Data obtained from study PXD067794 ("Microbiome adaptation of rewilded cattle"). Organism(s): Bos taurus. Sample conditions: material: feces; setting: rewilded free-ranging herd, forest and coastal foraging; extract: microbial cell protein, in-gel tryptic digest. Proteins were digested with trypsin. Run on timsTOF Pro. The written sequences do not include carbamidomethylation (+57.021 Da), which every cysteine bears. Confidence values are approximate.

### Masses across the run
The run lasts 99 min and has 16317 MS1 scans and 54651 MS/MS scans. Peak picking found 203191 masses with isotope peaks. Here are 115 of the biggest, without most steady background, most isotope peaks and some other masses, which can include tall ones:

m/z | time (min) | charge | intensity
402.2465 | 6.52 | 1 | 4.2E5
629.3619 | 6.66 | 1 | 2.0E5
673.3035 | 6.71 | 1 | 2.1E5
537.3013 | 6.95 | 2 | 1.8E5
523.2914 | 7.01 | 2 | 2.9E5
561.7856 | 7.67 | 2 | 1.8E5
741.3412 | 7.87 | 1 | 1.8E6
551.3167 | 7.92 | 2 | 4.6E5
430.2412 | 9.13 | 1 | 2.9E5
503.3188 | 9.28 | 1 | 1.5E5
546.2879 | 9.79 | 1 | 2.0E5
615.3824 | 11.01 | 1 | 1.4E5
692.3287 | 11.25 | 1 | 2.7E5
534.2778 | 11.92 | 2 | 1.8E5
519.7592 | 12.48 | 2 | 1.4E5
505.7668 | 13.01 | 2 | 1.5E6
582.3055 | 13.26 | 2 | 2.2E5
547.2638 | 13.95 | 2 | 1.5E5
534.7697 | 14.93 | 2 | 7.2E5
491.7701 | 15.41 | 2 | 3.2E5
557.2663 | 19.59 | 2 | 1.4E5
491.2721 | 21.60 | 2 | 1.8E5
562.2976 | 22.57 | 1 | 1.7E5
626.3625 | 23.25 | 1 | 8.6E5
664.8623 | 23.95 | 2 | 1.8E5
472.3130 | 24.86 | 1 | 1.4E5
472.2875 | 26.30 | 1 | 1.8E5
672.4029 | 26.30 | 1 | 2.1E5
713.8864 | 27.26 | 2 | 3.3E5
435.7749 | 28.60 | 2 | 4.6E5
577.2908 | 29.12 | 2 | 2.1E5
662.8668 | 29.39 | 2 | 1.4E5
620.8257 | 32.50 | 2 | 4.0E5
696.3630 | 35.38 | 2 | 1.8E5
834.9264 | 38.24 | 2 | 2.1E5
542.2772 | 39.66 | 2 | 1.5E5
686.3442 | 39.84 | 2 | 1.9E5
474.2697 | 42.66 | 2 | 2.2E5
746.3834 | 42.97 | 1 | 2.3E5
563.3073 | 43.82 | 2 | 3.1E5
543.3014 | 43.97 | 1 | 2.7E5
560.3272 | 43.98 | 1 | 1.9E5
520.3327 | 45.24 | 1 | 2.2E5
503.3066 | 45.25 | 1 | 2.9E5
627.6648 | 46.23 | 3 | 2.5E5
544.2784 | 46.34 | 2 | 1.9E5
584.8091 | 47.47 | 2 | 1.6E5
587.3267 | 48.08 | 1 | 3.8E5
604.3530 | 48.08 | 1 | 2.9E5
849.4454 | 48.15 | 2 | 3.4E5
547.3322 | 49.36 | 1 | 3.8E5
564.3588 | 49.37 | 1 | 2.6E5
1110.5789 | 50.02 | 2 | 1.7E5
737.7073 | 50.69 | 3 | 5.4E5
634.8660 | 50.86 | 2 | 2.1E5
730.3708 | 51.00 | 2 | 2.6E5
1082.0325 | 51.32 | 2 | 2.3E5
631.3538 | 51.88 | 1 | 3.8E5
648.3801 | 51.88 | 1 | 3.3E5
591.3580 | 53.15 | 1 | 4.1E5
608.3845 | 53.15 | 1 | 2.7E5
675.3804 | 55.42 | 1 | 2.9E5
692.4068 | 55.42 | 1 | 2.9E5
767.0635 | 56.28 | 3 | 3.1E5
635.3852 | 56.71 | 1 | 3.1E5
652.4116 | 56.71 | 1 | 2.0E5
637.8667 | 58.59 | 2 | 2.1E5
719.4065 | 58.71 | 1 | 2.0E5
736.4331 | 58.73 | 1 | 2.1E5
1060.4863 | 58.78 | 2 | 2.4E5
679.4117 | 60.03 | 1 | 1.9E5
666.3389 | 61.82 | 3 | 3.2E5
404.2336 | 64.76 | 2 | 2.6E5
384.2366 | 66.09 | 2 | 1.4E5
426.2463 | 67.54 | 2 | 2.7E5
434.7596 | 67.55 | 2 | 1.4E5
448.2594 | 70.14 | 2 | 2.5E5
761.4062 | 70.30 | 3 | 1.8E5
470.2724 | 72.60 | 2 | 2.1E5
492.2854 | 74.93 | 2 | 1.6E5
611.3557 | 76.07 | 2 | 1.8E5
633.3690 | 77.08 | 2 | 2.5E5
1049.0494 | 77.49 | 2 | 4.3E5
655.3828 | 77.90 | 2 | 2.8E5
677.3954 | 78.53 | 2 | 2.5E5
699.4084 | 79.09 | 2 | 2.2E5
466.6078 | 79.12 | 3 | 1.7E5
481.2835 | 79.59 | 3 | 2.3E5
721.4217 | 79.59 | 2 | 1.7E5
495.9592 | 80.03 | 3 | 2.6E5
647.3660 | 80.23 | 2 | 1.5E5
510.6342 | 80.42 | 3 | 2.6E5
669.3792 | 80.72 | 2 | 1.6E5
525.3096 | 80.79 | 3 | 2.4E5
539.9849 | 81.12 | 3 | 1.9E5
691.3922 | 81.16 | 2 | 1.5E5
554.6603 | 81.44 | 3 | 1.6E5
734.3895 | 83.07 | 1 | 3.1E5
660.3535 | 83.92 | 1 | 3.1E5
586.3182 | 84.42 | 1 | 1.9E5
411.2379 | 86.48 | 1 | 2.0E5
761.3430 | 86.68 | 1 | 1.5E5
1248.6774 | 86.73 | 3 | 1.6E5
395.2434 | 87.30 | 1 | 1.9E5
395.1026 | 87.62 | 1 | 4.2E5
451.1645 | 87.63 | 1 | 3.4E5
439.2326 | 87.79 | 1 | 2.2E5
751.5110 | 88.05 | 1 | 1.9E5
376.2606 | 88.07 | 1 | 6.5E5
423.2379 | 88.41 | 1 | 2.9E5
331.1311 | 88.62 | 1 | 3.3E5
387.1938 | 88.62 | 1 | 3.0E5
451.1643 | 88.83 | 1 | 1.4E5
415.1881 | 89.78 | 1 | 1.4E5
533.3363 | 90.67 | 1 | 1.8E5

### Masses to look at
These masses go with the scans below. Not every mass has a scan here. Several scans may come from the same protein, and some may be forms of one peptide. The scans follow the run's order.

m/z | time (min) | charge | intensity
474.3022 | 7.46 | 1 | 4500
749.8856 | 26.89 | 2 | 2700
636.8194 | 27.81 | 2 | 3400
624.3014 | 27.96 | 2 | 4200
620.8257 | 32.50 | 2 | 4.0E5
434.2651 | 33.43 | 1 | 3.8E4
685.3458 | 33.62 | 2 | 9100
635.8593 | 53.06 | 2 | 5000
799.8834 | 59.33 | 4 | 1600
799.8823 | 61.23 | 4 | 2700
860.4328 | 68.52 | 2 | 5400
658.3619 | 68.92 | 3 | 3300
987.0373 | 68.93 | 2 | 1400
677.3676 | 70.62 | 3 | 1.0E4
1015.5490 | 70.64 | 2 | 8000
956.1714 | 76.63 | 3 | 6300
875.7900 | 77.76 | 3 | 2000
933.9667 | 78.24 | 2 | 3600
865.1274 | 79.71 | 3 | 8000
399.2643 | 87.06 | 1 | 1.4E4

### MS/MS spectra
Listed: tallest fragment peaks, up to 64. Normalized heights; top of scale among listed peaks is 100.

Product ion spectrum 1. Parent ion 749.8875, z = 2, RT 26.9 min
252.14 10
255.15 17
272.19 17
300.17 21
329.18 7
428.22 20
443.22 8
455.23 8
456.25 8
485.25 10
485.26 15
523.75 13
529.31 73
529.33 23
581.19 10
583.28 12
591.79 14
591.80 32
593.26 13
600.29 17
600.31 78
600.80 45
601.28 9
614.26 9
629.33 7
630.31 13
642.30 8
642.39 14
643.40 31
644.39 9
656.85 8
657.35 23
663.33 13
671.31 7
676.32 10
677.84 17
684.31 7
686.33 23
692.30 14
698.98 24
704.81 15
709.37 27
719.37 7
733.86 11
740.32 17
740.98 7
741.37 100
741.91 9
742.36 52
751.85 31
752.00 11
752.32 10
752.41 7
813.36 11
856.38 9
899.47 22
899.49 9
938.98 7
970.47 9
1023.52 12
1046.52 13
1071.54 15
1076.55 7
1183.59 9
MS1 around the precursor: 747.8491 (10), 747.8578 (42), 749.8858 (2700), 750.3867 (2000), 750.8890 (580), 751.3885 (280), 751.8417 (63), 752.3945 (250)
Proposed sequence: WLQGN(deam)QELPREK
Confidence in the match: 90%
Other possibilities: WLQGNQ(deam)ELPREK [5%]
Assigned peaks for the first candidate:
529.31 y4
642.39 y5
899.49 y7
1071.54 y9
600.31 y10^2
656.85 y11^2
300.17 b2
428.22 b3
485.25 b4
600.29 b5
970.47 b8
591.79 y10-NH3^2
741.37 parent-NH3^2

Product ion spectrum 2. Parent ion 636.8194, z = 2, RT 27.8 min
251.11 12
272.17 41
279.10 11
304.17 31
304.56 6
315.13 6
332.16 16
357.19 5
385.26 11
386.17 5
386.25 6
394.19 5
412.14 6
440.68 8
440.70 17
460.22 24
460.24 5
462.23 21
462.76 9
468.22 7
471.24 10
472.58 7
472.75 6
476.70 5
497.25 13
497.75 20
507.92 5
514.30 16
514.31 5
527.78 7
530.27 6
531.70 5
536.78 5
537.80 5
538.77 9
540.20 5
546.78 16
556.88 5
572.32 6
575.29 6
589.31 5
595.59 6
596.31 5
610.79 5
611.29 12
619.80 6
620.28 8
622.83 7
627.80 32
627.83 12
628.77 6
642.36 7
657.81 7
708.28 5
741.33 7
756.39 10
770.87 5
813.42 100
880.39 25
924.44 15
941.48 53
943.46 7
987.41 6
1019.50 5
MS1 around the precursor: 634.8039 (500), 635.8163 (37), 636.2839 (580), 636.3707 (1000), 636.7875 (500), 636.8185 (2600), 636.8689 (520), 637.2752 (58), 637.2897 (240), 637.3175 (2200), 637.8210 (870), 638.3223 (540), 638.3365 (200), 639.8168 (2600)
Proposed sequence: W(diox)LQGNQELPR
Confidence in the match: 90%
Assigned peaks:
272.17 y2
385.26 y3
514.30 y4
642.36 y5
756.39 y6
813.42 y7
941.48 y8
471.24 y8^2
527.78 y9^2
332.16 b2
460.22 b3
924.44 y8-NH3
462.23 y8-H2O^2
741.33 b6-H2O
304.17 a2
627.80 parent-H2O^2

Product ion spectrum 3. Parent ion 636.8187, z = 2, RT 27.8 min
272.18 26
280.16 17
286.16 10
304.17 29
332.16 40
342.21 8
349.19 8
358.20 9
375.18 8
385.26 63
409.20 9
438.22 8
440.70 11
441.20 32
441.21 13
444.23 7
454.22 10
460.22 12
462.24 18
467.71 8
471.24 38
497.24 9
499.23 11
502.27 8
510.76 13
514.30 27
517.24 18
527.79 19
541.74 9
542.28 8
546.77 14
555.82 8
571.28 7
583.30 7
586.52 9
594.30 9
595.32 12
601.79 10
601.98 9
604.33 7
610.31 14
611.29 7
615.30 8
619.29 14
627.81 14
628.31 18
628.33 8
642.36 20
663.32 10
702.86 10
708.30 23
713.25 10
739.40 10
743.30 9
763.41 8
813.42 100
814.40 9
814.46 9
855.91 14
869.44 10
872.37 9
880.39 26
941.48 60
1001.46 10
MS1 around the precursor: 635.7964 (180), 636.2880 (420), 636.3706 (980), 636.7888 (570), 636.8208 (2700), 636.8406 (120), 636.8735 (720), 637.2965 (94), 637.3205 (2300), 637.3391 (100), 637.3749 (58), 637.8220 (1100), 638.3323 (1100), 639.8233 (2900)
Same precursor as scan 2 and at about the same time. Shared peaks include that scan's b3, y3, y4, y5, y7, y8, y8^2 and y9^2.
Proposed sequence: W(diox)LQGNQELPR
Confidence in the match: 90%
Assigned peaks:
385.26 y3
514.30 y4
642.36 y5
813.42 y7
941.48 y8
471.24 y8^2
527.79 y9^2
332.16 b2
460.22 b3
517.24 b4
1001.46 b8
462.24 y8-H2O^2
499.23 b4-H2O
304.17 a2
627.81 parent-H2O^2
628.31 parent-NH3^2

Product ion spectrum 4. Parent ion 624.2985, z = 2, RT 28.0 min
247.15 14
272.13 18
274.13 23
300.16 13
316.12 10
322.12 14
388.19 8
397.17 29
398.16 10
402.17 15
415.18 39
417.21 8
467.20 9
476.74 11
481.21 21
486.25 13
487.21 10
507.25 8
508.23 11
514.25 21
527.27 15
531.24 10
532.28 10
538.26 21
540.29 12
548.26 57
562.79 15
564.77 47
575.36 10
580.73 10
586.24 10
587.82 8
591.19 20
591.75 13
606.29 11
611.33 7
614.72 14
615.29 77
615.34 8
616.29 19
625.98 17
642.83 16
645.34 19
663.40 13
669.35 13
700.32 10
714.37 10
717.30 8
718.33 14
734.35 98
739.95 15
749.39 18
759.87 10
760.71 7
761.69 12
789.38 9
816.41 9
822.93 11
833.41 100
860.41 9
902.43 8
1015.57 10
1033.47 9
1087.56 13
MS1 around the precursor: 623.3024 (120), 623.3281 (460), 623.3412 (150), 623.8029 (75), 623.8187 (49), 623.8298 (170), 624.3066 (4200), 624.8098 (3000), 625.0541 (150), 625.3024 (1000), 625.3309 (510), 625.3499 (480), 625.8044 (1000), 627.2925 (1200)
Proposed sequence: VDAEVWKQGDT
Confidence in the match: 98%
Assigned peaks:
548.26 y5
734.35 y6
833.41 y7
417.21 y7^2
1033.47 y9
415.18 b4
514.25 b5
700.32 b6
507.25 b9^2
564.77 b10^2
402.17 y4-H2O
531.24 y5-NH3
717.30 y6-NH3
397.17 b4-H2O
486.25 a5
615.29 parent-H2O^2
300.16 int(AEV)

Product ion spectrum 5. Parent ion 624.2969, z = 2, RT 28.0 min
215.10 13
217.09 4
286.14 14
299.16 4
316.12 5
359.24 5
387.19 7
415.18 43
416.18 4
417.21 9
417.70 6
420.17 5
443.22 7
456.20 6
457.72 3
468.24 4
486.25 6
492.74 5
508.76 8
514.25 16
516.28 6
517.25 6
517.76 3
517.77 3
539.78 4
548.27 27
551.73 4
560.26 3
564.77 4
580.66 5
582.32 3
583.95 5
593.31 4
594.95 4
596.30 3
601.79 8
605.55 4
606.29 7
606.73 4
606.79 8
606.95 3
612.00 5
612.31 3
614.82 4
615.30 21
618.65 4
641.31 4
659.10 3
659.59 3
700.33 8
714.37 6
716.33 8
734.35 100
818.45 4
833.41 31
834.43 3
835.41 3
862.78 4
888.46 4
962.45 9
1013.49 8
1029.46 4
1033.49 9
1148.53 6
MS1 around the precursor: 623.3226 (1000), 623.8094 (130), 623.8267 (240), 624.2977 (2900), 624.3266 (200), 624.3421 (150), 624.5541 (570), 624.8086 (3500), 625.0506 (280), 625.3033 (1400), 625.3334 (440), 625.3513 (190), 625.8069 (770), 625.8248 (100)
The same precursor as scan 4 and at about the same time. Recurring here: scan 4's b5, b6, b10^2, y5, y6, y7, y7^2 and y9.
Proposed sequence: VDAEVWKQGDT
Confidence in the match: 99%
Assigned peaks:
420.17 y4
548.27 y5
734.35 y6
833.41 y7
417.21 y7^2
962.45 y8
1033.49 y9
517.25 y9^2
1148.53 y10
215.10 b2
286.14 b3
415.18 b4
514.25 b5
700.33 b6
1013.49 b9
564.77 b10^2
716.33 y6-H2O
387.19 a4
615.30 parent-H2O^2
316.12 int(DAE)

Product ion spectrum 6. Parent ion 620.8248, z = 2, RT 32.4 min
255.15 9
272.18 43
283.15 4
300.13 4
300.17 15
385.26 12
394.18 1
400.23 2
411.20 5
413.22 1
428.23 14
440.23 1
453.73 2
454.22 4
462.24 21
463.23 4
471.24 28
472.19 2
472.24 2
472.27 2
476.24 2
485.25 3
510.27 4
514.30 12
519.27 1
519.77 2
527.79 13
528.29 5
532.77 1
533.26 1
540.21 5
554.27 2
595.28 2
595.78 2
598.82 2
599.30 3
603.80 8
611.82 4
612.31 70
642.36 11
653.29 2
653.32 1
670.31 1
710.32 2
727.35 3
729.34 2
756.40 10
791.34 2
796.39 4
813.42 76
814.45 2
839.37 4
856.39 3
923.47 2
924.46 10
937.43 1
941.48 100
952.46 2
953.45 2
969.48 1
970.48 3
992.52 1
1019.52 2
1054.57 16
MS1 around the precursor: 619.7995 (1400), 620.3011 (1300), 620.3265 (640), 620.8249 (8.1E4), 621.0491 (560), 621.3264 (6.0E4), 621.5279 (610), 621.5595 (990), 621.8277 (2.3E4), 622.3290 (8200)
Against scan 3, this peptide measures about 31.99 Da lighter. Recurring here: scan 3's y3, y4, y5, y7, y8, y8^2 and y9^2. Shifted by that mass: scan 3's b2 to 300.17, b3 to 428.23, b4 to 485.25, b8 to 969.48.
Proposed sequence: WLQGNQELPR
Confidence in the match: 99%
Assigned peaks:
272.18 y2
385.26 y3
514.30 y4
642.36 y5
756.40 y6
813.42 y7
941.48 y8
471.24 y8^2
1054.57 y9
527.79 y9^2
300.17 b2
428.23 b3
485.25 b4
599.30 b5
727.35 b6
856.39 b7
969.48 b8
255.15 y2-NH3
796.39 y7-NH3
923.47 y8-H2O
924.46 y8-NH3
462.24 y8-H2O^2
519.27 y9-NH3^2
411.20 b3-NH3
710.32 b6-NH3
839.37 b7-NH3
952.46 b8-NH3
400.23 a3
611.82 parent-H2O^2
612.31 parent-NH3^2
413.22 int(LQGN)
519.77 y9-NH3^2+i

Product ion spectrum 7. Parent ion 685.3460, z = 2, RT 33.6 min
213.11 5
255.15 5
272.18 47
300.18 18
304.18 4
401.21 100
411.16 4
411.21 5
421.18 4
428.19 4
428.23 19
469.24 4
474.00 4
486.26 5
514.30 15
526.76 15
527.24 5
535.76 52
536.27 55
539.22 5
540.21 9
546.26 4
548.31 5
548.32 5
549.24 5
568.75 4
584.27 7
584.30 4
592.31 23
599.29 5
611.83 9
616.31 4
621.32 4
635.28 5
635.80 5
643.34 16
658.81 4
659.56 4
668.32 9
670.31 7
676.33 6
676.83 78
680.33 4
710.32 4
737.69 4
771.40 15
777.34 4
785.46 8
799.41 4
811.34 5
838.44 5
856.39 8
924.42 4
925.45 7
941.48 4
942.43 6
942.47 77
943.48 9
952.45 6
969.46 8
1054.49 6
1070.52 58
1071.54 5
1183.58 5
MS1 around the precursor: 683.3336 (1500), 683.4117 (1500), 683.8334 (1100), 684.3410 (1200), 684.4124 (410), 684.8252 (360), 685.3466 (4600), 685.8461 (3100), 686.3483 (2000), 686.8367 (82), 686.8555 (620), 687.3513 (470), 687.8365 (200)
Relative to scan 6, this peptide measures about 129.04 Da heavier. Shared peaks include scan 6's b2, b3, b5 and b7. Moved by the same mass: scan 6's y2 to 401.21 (y3 here), y3 to 514.30 (y4 here), y4 to 643.34 (y5 here), y5 to 771.40 (y6 here), y7 to 942.47 (y8 here).
Proposed sequence: WLQGNQELPRE
Confidence in the match: 99%
Assigned peaks:
401.21 y3
514.30 y4
643.34 y5
771.40 y6
942.47 y8
1070.52 y9
535.76 y9^2
592.31 y10^2
300.18 b2
428.23 b3
599.29 b5
856.39 b7
611.83 b10^2
925.45 y8-NH3
526.76 y9-H2O^2
527.24 y9-NH3^2
710.32 b6-NH3
952.45 b8-NH3
272.18 a2
676.33 parent-H2O^2
676.83 parent-NH3^2
428.19 int(QGNQ)
536.27 y9^2+i

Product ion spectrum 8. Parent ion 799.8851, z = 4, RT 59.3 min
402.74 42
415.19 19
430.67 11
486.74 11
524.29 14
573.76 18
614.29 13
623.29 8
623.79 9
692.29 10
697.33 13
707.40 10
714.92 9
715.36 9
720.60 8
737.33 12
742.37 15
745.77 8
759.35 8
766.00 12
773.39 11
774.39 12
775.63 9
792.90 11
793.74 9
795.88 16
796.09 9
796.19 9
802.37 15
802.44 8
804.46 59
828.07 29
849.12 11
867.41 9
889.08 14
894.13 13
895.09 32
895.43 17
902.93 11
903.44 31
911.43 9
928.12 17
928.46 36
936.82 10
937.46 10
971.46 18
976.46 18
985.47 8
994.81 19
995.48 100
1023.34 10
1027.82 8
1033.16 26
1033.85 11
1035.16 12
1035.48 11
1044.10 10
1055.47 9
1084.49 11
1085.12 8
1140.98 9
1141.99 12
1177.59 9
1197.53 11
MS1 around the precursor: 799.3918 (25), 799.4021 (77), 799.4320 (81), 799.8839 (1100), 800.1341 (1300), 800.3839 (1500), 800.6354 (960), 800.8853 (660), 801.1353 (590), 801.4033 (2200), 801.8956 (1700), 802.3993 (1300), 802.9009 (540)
Proposed sequence: VDAEVW(ox)KQGDTFSCM(ox)VGHEALPLAFTQK
Confidence in the match: 30%
Other possibilities: VDAEVW(ox)KQGDTFSCMVGH(ox)EALPLAFTQK [5%]
Assigned peaks for the first candidate:
707.40 y6
804.46 y7
402.74 y7^2
902.93 y16^2
976.46 y17^2
895.09 y23^3
928.12 y24^3
994.81 y26^3
1033.16 y27^3
415.19 b4
486.74 b8^2
623.29 b11^2
614.29 b11-H2O^2
623.79 b11^2+i
928.46 y24^3+i

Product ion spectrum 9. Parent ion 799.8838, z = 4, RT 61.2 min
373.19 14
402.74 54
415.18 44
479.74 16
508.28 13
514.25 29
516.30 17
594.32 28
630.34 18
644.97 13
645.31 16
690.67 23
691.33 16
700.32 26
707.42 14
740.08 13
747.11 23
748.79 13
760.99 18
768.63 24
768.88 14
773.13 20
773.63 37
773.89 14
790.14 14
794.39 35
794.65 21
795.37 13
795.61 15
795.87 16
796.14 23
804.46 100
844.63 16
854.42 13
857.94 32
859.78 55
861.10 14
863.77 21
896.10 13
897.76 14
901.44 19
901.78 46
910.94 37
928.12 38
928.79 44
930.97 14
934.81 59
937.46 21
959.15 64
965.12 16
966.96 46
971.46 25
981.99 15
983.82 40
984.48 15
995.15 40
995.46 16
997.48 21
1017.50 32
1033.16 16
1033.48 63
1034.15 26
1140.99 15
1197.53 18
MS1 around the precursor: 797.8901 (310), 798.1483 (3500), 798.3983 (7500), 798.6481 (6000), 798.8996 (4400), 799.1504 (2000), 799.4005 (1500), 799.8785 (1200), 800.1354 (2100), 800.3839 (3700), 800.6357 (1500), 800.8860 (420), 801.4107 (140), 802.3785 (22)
Proposed sequence: VDAEVWKQGDTFSCM(ox)VGH(ox)EALPLAFTQK
Confidence in the match: 35%
Assigned peaks:
594.32 y5
707.42 y6
804.46 y7
402.74 y7^2
910.94 y16^2
984.48 y17^2
928.12 y24^3
1033.16 y27^3
415.18 b4
514.25 b5
700.32 b6
795.37 parent-H2O^4
795.61 parent-NH3^4

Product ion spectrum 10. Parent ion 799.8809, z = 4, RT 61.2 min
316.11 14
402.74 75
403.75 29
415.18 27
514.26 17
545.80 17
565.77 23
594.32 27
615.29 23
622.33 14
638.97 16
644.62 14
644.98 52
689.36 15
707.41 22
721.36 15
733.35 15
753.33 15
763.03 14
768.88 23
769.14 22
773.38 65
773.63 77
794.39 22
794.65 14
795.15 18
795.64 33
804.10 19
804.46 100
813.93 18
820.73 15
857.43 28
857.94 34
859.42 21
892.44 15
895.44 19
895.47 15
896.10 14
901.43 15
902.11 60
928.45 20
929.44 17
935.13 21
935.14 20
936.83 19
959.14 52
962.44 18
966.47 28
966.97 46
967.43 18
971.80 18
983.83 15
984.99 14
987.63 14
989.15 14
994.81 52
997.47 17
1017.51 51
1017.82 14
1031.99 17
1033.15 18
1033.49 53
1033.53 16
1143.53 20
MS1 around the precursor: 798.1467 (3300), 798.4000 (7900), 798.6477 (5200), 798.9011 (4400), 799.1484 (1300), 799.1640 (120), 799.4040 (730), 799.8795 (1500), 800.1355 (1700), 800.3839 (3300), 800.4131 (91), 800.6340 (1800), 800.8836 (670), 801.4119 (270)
Proposed sequence: VDAEVWKQGDTFSCM(diox)VGHEALPLAFTQK
Confidence in the match: 30%
Other possibilities: VDAEVW(diox)KQGDTFSCMVGHEALPLAFTQK [5%]
Assigned peaks for the first candidate:
594.32 y5
707.41 y6
804.46 y7
402.74 y7^2
994.81 y26^3
1033.15 y27^3
415.18 b4
615.29 b11^2
316.11 int(DAE)
1033.49 y27^3+i

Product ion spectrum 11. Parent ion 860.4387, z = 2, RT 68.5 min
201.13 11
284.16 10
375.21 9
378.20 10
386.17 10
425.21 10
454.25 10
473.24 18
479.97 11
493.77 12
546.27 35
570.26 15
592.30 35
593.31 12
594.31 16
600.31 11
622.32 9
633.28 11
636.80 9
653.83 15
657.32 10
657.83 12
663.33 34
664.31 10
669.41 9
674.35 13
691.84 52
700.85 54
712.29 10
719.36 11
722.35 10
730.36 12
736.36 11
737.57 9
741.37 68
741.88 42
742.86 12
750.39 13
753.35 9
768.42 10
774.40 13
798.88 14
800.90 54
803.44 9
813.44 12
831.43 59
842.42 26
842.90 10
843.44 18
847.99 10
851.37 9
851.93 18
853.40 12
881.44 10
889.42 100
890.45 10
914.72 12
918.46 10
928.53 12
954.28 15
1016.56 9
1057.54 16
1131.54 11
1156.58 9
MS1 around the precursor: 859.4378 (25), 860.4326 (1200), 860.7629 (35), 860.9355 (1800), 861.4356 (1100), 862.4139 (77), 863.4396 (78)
Proposed sequence: YLTWGPLPEAGQSVTT
Confidence in the match: 75%
Assigned peaks:
592.30 y6
663.33 y7
889.42 y9
1156.58 y12
378.20 b3
831.43 b7
1057.54 b9
546.27 b4-H2O
813.44 b7-H2O
803.44 a7
851.93 parent-NH3^2
386.17 int(EAGQ)
454.25 int(WGPL)

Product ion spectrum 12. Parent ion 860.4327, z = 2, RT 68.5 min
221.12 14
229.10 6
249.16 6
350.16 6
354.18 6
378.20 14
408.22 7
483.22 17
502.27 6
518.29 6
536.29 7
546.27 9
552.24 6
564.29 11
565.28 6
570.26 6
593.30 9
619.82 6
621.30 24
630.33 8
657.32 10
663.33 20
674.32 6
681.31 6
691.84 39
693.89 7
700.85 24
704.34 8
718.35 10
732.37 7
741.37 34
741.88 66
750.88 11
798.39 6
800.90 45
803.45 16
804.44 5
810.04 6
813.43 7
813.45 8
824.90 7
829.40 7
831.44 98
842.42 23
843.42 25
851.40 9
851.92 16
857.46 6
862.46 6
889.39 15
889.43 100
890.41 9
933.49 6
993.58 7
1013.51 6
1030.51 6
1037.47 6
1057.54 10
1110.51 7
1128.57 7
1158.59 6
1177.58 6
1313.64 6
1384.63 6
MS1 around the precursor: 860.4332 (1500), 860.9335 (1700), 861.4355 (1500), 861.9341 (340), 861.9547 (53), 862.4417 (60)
Proposed sequence: YLTWGPLPEAGQSVTT
Confidence in the match: 99%
Assigned peaks:
221.12 y2
663.33 y7
889.43 y9
378.20 b3
621.30 b5
718.35 b6
831.44 b7
1057.54 b9
1128.57 b10
546.27 b4-H2O
813.43 b7-H2O
249.16 a2
851.92 parent-NH3^2
483.22 int(PEAGQ)

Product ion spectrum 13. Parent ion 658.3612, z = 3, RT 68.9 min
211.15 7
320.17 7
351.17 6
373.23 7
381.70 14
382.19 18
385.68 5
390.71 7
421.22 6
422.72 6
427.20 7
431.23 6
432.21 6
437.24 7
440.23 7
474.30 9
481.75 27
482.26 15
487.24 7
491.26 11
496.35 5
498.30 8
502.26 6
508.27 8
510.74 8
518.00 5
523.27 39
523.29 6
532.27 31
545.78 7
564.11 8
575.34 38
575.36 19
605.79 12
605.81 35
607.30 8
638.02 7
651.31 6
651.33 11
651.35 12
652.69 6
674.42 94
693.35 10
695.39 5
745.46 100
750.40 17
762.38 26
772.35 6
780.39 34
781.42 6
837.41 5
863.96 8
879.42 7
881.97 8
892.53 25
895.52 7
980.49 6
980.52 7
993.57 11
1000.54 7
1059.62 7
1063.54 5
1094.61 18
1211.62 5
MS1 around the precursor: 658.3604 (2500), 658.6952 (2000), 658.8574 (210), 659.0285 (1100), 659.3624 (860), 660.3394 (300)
Proposed sequence: PLPEAGQSVTTFAVTSVLR
Confidence in the match: 99%
Assigned peaks:
474.30 y4
575.36 y5
674.42 y6
745.46 y7
373.23 y7^2
892.53 y8
993.57 y9
1094.61 y10
881.97 y17^2
437.24 b4
508.27 b5
693.35 b7
780.39 b8
980.52 b10
762.38 b8-H2O
1063.54 b11-H2O
652.69 parent-NH3^3

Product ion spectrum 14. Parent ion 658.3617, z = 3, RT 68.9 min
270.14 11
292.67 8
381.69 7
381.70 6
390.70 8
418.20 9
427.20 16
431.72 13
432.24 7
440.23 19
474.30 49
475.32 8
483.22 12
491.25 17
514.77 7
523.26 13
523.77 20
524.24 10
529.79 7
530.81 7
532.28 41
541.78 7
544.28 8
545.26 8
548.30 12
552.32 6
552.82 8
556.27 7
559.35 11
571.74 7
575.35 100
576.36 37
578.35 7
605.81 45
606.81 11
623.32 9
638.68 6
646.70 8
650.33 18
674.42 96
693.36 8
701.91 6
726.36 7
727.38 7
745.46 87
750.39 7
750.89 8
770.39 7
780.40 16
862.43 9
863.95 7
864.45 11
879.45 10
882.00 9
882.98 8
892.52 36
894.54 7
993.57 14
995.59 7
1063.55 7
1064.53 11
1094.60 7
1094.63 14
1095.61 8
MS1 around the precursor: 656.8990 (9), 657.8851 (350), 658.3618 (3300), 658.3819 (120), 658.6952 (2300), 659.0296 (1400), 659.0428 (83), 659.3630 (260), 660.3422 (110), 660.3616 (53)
Same precursor as scan 13 and at about the same time. The peaks in common include scan 13's b8, y4, y5, y6, y7, y8, y9 and y10.
Proposed sequence: PLPEAGQSVTTFAVTSVLR
Confidence in the match: 99%
Assigned peaks:
474.30 y4
575.35 y5
674.42 y6
745.46 y7
892.52 y8
993.57 y9
1094.63 y10
693.36 b7
780.40 b8
879.45 b9
862.43 b9-NH3
1063.55 b11-H2O
1064.53 b11-NH3

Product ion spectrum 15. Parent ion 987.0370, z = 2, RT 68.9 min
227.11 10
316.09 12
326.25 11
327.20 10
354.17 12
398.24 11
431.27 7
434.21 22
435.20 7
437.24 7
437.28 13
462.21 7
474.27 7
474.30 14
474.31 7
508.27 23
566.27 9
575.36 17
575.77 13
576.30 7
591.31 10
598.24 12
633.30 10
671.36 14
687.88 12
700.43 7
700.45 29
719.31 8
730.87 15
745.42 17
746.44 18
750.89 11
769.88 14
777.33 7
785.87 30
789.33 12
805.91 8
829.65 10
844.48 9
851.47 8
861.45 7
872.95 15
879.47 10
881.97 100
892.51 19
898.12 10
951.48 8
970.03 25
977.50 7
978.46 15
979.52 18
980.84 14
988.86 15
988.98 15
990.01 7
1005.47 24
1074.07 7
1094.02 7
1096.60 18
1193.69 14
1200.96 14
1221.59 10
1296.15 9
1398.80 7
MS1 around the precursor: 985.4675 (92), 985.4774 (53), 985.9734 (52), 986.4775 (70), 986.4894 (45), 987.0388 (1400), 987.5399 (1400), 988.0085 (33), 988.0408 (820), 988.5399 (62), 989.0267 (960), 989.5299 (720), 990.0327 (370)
The same neutral mass as scan 13, in a different charge state and at about the same time. Recurring here: scan 13's b4, b5, y4, y5, y8 and y17^2.
Proposed sequence: PLPEAGQSVTTFAVTSVLR
Confidence in the match: 90%
Assigned peaks:
474.31 y4
575.36 y5
892.51 y8
1193.69 y11
881.97 y17^2
437.24 b4
508.27 b5
879.47 b9
872.95 y17-H2O^2
861.45 b9-H2O

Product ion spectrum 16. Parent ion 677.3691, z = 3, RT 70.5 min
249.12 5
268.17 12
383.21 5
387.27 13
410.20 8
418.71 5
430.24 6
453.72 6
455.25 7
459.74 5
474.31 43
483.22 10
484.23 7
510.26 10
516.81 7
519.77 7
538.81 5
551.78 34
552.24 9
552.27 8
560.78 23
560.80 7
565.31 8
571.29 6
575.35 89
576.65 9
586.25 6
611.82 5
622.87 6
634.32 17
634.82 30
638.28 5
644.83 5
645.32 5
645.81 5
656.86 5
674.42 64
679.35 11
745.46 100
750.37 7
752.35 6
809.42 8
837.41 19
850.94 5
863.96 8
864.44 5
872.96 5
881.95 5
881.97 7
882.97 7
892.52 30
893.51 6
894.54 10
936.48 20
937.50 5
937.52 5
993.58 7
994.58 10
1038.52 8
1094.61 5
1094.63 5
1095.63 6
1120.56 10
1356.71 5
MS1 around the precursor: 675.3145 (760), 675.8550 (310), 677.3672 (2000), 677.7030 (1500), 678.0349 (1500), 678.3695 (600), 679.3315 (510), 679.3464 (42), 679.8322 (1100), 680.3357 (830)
Relative to scan 14, this peptide measures about 57.02 Da heavier. Recurring here: that scan's y4, y5, y6, y7, y8, y9 and y10. Moved by the same mass: that scan's b7 to 750.37 (b8 here), b8 to 837.41 (b9 here), b9 to 936.48 (b10 here).
Proposed sequence: GPLPEAGQSVTTFAVTSVLR
Confidence in the match: 99%
Assigned peaks:
387.27 y3
474.31 y4
575.35 y5
674.42 y6
745.46 y7
892.52 y8
993.58 y9
1094.63 y10
881.97 y17^2
268.17 b3
565.31 b6
750.37 b8
837.41 b9
936.48 b10
1356.71 b14
538.81 y10-H2O^2
872.96 y17-H2O^2
1120.56 b12-H2O
809.42 a9
249.12 int(TF)
483.22 int(PEAGQ)
1095.63 y10+i

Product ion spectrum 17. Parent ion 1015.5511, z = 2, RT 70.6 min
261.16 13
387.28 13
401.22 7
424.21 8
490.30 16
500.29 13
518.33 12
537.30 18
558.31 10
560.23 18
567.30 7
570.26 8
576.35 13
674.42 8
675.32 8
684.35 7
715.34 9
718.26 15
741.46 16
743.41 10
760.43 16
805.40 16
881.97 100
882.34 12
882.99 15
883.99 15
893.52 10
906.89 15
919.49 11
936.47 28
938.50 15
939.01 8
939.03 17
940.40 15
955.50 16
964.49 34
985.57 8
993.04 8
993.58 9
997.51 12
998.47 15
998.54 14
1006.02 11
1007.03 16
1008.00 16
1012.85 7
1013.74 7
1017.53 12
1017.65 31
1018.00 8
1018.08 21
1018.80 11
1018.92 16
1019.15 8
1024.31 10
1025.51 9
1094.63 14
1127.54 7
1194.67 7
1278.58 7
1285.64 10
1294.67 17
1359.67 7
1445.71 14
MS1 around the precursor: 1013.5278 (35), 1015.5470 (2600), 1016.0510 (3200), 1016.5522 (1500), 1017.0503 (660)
Proposed sequence: GPLPEAGQSVTTFAVTSVLR
Confidence in the match: 50%
Assigned peaks:
387.28 y3
674.42 y6
993.58 y9
1094.63 y10
881.97 y17^2
938.50 y18^2
936.47 b10
1285.64 b13
1007.03 parent-NH3^2

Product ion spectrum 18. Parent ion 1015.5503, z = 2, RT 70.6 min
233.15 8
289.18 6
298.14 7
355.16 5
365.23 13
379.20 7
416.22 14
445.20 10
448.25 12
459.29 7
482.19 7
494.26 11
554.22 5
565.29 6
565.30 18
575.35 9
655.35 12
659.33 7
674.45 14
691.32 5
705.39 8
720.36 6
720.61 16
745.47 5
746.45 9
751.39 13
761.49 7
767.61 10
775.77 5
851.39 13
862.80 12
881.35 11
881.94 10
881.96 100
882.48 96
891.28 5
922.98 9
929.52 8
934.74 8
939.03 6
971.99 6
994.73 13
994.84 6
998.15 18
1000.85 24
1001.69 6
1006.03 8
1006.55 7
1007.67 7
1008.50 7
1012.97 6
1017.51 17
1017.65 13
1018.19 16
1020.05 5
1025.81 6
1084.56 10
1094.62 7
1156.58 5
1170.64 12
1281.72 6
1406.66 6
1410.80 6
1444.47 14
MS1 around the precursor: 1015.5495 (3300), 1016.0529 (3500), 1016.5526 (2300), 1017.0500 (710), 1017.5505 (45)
Same neutral mass as scan 16, in a different charge state and at about the same time. The peaks in common include that scan's b6, y5, y7, y10 and y17^2.
Proposed sequence: GPLPEAGQSVTTFAVTSVLR
Confidence in the match: 55%
Assigned peaks:
575.35 y5
745.47 y7
1094.62 y10
881.96 y17^2
494.26 b5
565.30 b6
929.52 y18-H2O^2
1006.55 parent-H2O^2
355.16 int(PEAG)

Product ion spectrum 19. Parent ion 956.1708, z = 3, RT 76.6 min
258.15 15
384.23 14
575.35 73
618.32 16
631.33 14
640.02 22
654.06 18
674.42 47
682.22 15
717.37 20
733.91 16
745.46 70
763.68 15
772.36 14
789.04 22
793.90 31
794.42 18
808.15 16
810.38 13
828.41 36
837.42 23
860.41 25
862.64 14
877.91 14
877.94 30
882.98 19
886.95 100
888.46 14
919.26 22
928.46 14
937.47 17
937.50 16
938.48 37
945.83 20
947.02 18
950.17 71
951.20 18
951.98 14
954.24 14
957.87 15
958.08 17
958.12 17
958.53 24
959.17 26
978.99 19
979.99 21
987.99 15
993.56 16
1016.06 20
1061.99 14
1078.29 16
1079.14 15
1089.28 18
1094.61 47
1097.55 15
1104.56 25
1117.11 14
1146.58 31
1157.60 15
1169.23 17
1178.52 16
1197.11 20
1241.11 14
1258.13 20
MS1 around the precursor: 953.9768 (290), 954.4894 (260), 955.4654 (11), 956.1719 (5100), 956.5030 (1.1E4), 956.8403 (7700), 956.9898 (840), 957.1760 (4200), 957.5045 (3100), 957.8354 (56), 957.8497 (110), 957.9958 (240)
Proposed sequence: EKYLTW(ox)GPLPEAGQSVTTFAVTSVLR
Confidence in the match: 25%
Other possibilities: EKYLTWGP(ox)LPEAGQSVTTFAVTSVLR [10%]
Assigned peaks for the first candidate:
575.35 y5
674.42 y6
745.46 y7
993.56 y9
1094.61 y10
837.42 b6
1104.56 b9
793.90 b14^2
886.95 b16^2
937.47 b17^2
987.99 b18^2
1146.58 b21^2
1197.11 b22^2
618.32 b5-NH3
828.41 b15-H2O^2
877.94 b16-H2O^2
928.46 b17-H2O^2
978.99 b18-H2O^2
950.17 parent-H2O^3

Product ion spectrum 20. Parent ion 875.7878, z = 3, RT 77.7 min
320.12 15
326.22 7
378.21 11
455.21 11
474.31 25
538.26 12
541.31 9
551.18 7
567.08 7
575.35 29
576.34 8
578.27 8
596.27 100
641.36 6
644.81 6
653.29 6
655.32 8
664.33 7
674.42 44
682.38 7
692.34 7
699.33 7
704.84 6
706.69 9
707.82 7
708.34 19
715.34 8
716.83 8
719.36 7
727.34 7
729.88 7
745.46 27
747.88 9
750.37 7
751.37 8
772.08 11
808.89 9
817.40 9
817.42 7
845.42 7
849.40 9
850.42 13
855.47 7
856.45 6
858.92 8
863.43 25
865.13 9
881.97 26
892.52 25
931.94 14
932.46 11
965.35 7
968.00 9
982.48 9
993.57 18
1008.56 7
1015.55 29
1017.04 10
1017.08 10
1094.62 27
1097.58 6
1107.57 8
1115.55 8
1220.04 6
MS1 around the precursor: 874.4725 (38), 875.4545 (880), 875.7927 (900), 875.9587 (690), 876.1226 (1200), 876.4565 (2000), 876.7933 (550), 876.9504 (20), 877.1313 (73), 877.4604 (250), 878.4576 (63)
Proposed sequence: YLTW(diox)GPLPEAGQSVTTFAVTSVLR
Confidence in the match: 40%
Assigned peaks:
474.31 y4
575.35 y5
674.42 y6
745.46 y7
892.52 y8
993.57 y9
1094.62 y10
881.97 y17^2
1015.55 y20^2
378.21 b3
596.27 b4
653.29 b5
863.43 b7
578.27 b4-H2O
845.42 b7-H2O
320.12 int(TW(diox))

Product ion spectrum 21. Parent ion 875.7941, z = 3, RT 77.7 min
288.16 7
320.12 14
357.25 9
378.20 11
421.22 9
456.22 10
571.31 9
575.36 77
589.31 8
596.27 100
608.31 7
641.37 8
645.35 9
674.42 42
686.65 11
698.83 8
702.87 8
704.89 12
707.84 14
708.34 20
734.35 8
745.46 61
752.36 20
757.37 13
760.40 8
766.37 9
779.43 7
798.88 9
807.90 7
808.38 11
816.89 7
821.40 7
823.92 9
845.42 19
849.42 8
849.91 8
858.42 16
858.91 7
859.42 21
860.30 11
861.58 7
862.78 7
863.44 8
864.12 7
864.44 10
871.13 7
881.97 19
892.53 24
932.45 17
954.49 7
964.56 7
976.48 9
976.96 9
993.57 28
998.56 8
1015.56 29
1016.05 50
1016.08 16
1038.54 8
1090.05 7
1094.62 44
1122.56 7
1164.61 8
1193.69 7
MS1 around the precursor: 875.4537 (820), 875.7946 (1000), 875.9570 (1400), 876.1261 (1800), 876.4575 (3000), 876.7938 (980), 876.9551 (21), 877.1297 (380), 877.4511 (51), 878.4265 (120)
Proposed sequence: YLTW(diox)GPLPEAGQSVTTFAVTSVLR
Confidence in the match: 40%
Assigned peaks:
575.36 y5
674.42 y6
745.46 y7
892.53 y8
993.57 y9
1094.62 y10
1193.69 y11
704.89 y13^2
881.97 y17^2
1015.56 y20^2
378.20 b3
596.27 b4
863.44 b7
760.40 y15-NH3^2
845.42 b7-H2O
288.16 int(SVT)
320.12 int(TW(diox))
1016.05 y20^2+i

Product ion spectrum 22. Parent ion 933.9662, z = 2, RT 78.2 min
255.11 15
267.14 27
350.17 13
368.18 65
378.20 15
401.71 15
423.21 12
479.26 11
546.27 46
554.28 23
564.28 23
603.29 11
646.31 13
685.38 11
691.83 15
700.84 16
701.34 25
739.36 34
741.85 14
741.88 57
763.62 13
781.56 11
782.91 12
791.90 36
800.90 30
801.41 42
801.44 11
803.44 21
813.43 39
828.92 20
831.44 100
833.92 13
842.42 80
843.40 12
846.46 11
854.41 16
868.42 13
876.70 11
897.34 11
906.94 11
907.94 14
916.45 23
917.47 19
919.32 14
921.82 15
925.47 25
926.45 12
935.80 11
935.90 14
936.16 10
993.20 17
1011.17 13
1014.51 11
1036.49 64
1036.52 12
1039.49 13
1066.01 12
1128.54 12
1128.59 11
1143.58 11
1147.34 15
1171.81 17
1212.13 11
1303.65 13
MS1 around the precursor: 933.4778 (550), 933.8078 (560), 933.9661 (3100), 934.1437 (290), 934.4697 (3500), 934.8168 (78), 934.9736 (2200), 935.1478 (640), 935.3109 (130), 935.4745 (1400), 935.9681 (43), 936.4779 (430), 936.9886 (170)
Relative to scan 12, this peptide measures about 147.07 Da heavier. Shared peaks include scan 12's b3, b7 and b10. Moved by the same mass: scan 12's y2 to 368.18 (y3 here), y9 to 1036.49 (y10 here).
Proposed sequence: YLTWGPLPEAGQSVTTF
Confidence in the match: 90%
Assigned peaks:
267.14 y2
368.18 y3
554.28 y5
739.36 y7
1036.49 y10
1303.65 y13
378.20 b3
564.28 b4
831.44 b7
1128.59 b10
350.17 y3-H2O
546.27 b4-H2O
603.29 b5-H2O
813.43 b7-H2O
925.47 parent-NH3^2

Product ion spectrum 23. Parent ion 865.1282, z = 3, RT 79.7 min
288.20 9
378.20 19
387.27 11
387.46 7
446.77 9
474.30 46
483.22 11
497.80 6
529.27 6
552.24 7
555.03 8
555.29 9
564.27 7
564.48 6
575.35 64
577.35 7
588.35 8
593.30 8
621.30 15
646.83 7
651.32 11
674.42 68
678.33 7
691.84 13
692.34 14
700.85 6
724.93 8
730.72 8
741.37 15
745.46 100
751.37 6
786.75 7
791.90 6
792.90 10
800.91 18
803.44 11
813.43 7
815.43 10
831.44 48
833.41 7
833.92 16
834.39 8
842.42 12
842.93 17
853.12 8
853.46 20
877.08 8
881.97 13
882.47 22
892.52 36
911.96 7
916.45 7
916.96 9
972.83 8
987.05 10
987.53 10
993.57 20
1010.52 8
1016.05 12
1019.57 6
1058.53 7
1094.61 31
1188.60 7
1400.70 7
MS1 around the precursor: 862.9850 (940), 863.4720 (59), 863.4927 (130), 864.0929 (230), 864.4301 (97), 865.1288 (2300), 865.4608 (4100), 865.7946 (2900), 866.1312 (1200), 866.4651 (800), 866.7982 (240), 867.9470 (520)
Against scan 16, this peptide measures about 563.28 Da heavier. Shared peaks include that scan's y4, y5, y6, y7, y8, y9, y10 and y17^2. Moved by the same mass: scan 16's b3 to 831.44 (b7 here), b9 to 1400.70 (b13 here).
Proposed sequence: YLTWGPLPEAGQSVTTFAVTSVLR
Confidence in the match: 99%
Assigned peaks:
288.20 y2
387.27 y3
474.30 y4
575.35 y5
674.42 y6
745.46 y7
892.52 y8
446.77 y8^2
993.57 y9
1094.61 y10
881.97 y17^2
987.05 y19^2
378.20 b3
564.27 b4
621.30 b5
831.44 b7
1400.70 b13
588.35 y11-H2O^2
813.43 b7-H2O
593.30 a5
803.44 a7
483.22 int(PEAGQ)
882.47 y17^2+i

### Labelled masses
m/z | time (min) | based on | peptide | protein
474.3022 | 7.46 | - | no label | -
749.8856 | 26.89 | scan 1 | WLQGN(deam)QELPREK (site uncertain) | Ig-like domain-containing protein (A5D7Q2)
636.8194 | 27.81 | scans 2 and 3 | W(diox)LQGNQELPR | Ig-like domain-containing protein (A5D7Q2)
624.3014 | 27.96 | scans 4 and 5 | VDAEVWKQGDT | Ig-like domain-containing protein (A5D7Q2)
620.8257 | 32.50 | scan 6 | WLQGNQELPR | Ig-like domain-containing protein (A5D7Q2)
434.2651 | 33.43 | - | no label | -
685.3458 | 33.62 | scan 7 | WLQGNQELPRE | Ig-like domain-containing protein (A5D7Q2)
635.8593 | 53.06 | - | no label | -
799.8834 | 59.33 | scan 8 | VDAEVW(ox)KQGDTFSCM(ox)VGHEALPLAFTQK (only a guess) | Ig-like domain-containing protein (A5D7Q2), if the peptide is right
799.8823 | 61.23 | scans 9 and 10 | VDAEVWKQGDTFSCM(ox)VGH(ox)EALPLAFTQK (only a guess) | Ig-like domain-containing protein (A5D7Q2), if the peptide is right
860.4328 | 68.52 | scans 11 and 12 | YLTWGPLPEAGQSVTT | Ig-like domain-containing protein (A5D7Q2)
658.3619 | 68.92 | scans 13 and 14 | PLPEAGQSVTTFAVTSVLR | Ig-like domain-containing protein (A5D7Q2)
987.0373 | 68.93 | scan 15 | PLPEAGQSVTTFAVTSVLR | Ig-like domain-containing protein (A5D7Q2)
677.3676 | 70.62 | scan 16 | GPLPEAGQSVTTFAVTSVLR | Ig-like domain-containing protein (A5D7Q2)
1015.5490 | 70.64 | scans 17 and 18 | GPLPEAGQSVTTFAVTSVLR (uncertain) | Ig-like domain-containing protein (A5D7Q2), if the peptide is right
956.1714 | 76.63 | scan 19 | EKYLTW(ox)GPLPEAGQSVTTFAVTSVLR (only a guess) | Ig-like domain-containing protein (A5D7Q2), if the peptide is right
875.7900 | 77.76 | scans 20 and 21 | YLTW(diox)GPLPEAGQSVTTFAVTSVLR (only a guess) | Ig-like domain-containing protein (A5D7Q2), if the peptide is right
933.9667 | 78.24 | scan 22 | YLTWGPLPEAGQSVTTF | Ig-like domain-containing protein (A5D7Q2)
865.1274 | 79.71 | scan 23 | YLTWGPLPEAGQSVTTFAVTSVLR | Ig-like domain-containing protein (A5D7Q2)
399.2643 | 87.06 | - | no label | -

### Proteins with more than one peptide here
- Scans 1, 2, 3, 4, 5, 6, 7, 12, 13, 14, 15, 16, 22 and 23: 9 peptides of Ig-like domain-containing protein (A5D7Q2). These scans cover residues 398-444 of its 487 residues. Scans 8, 9, 10, 11, 17, 18, 19, 20 and 21 may belong here too.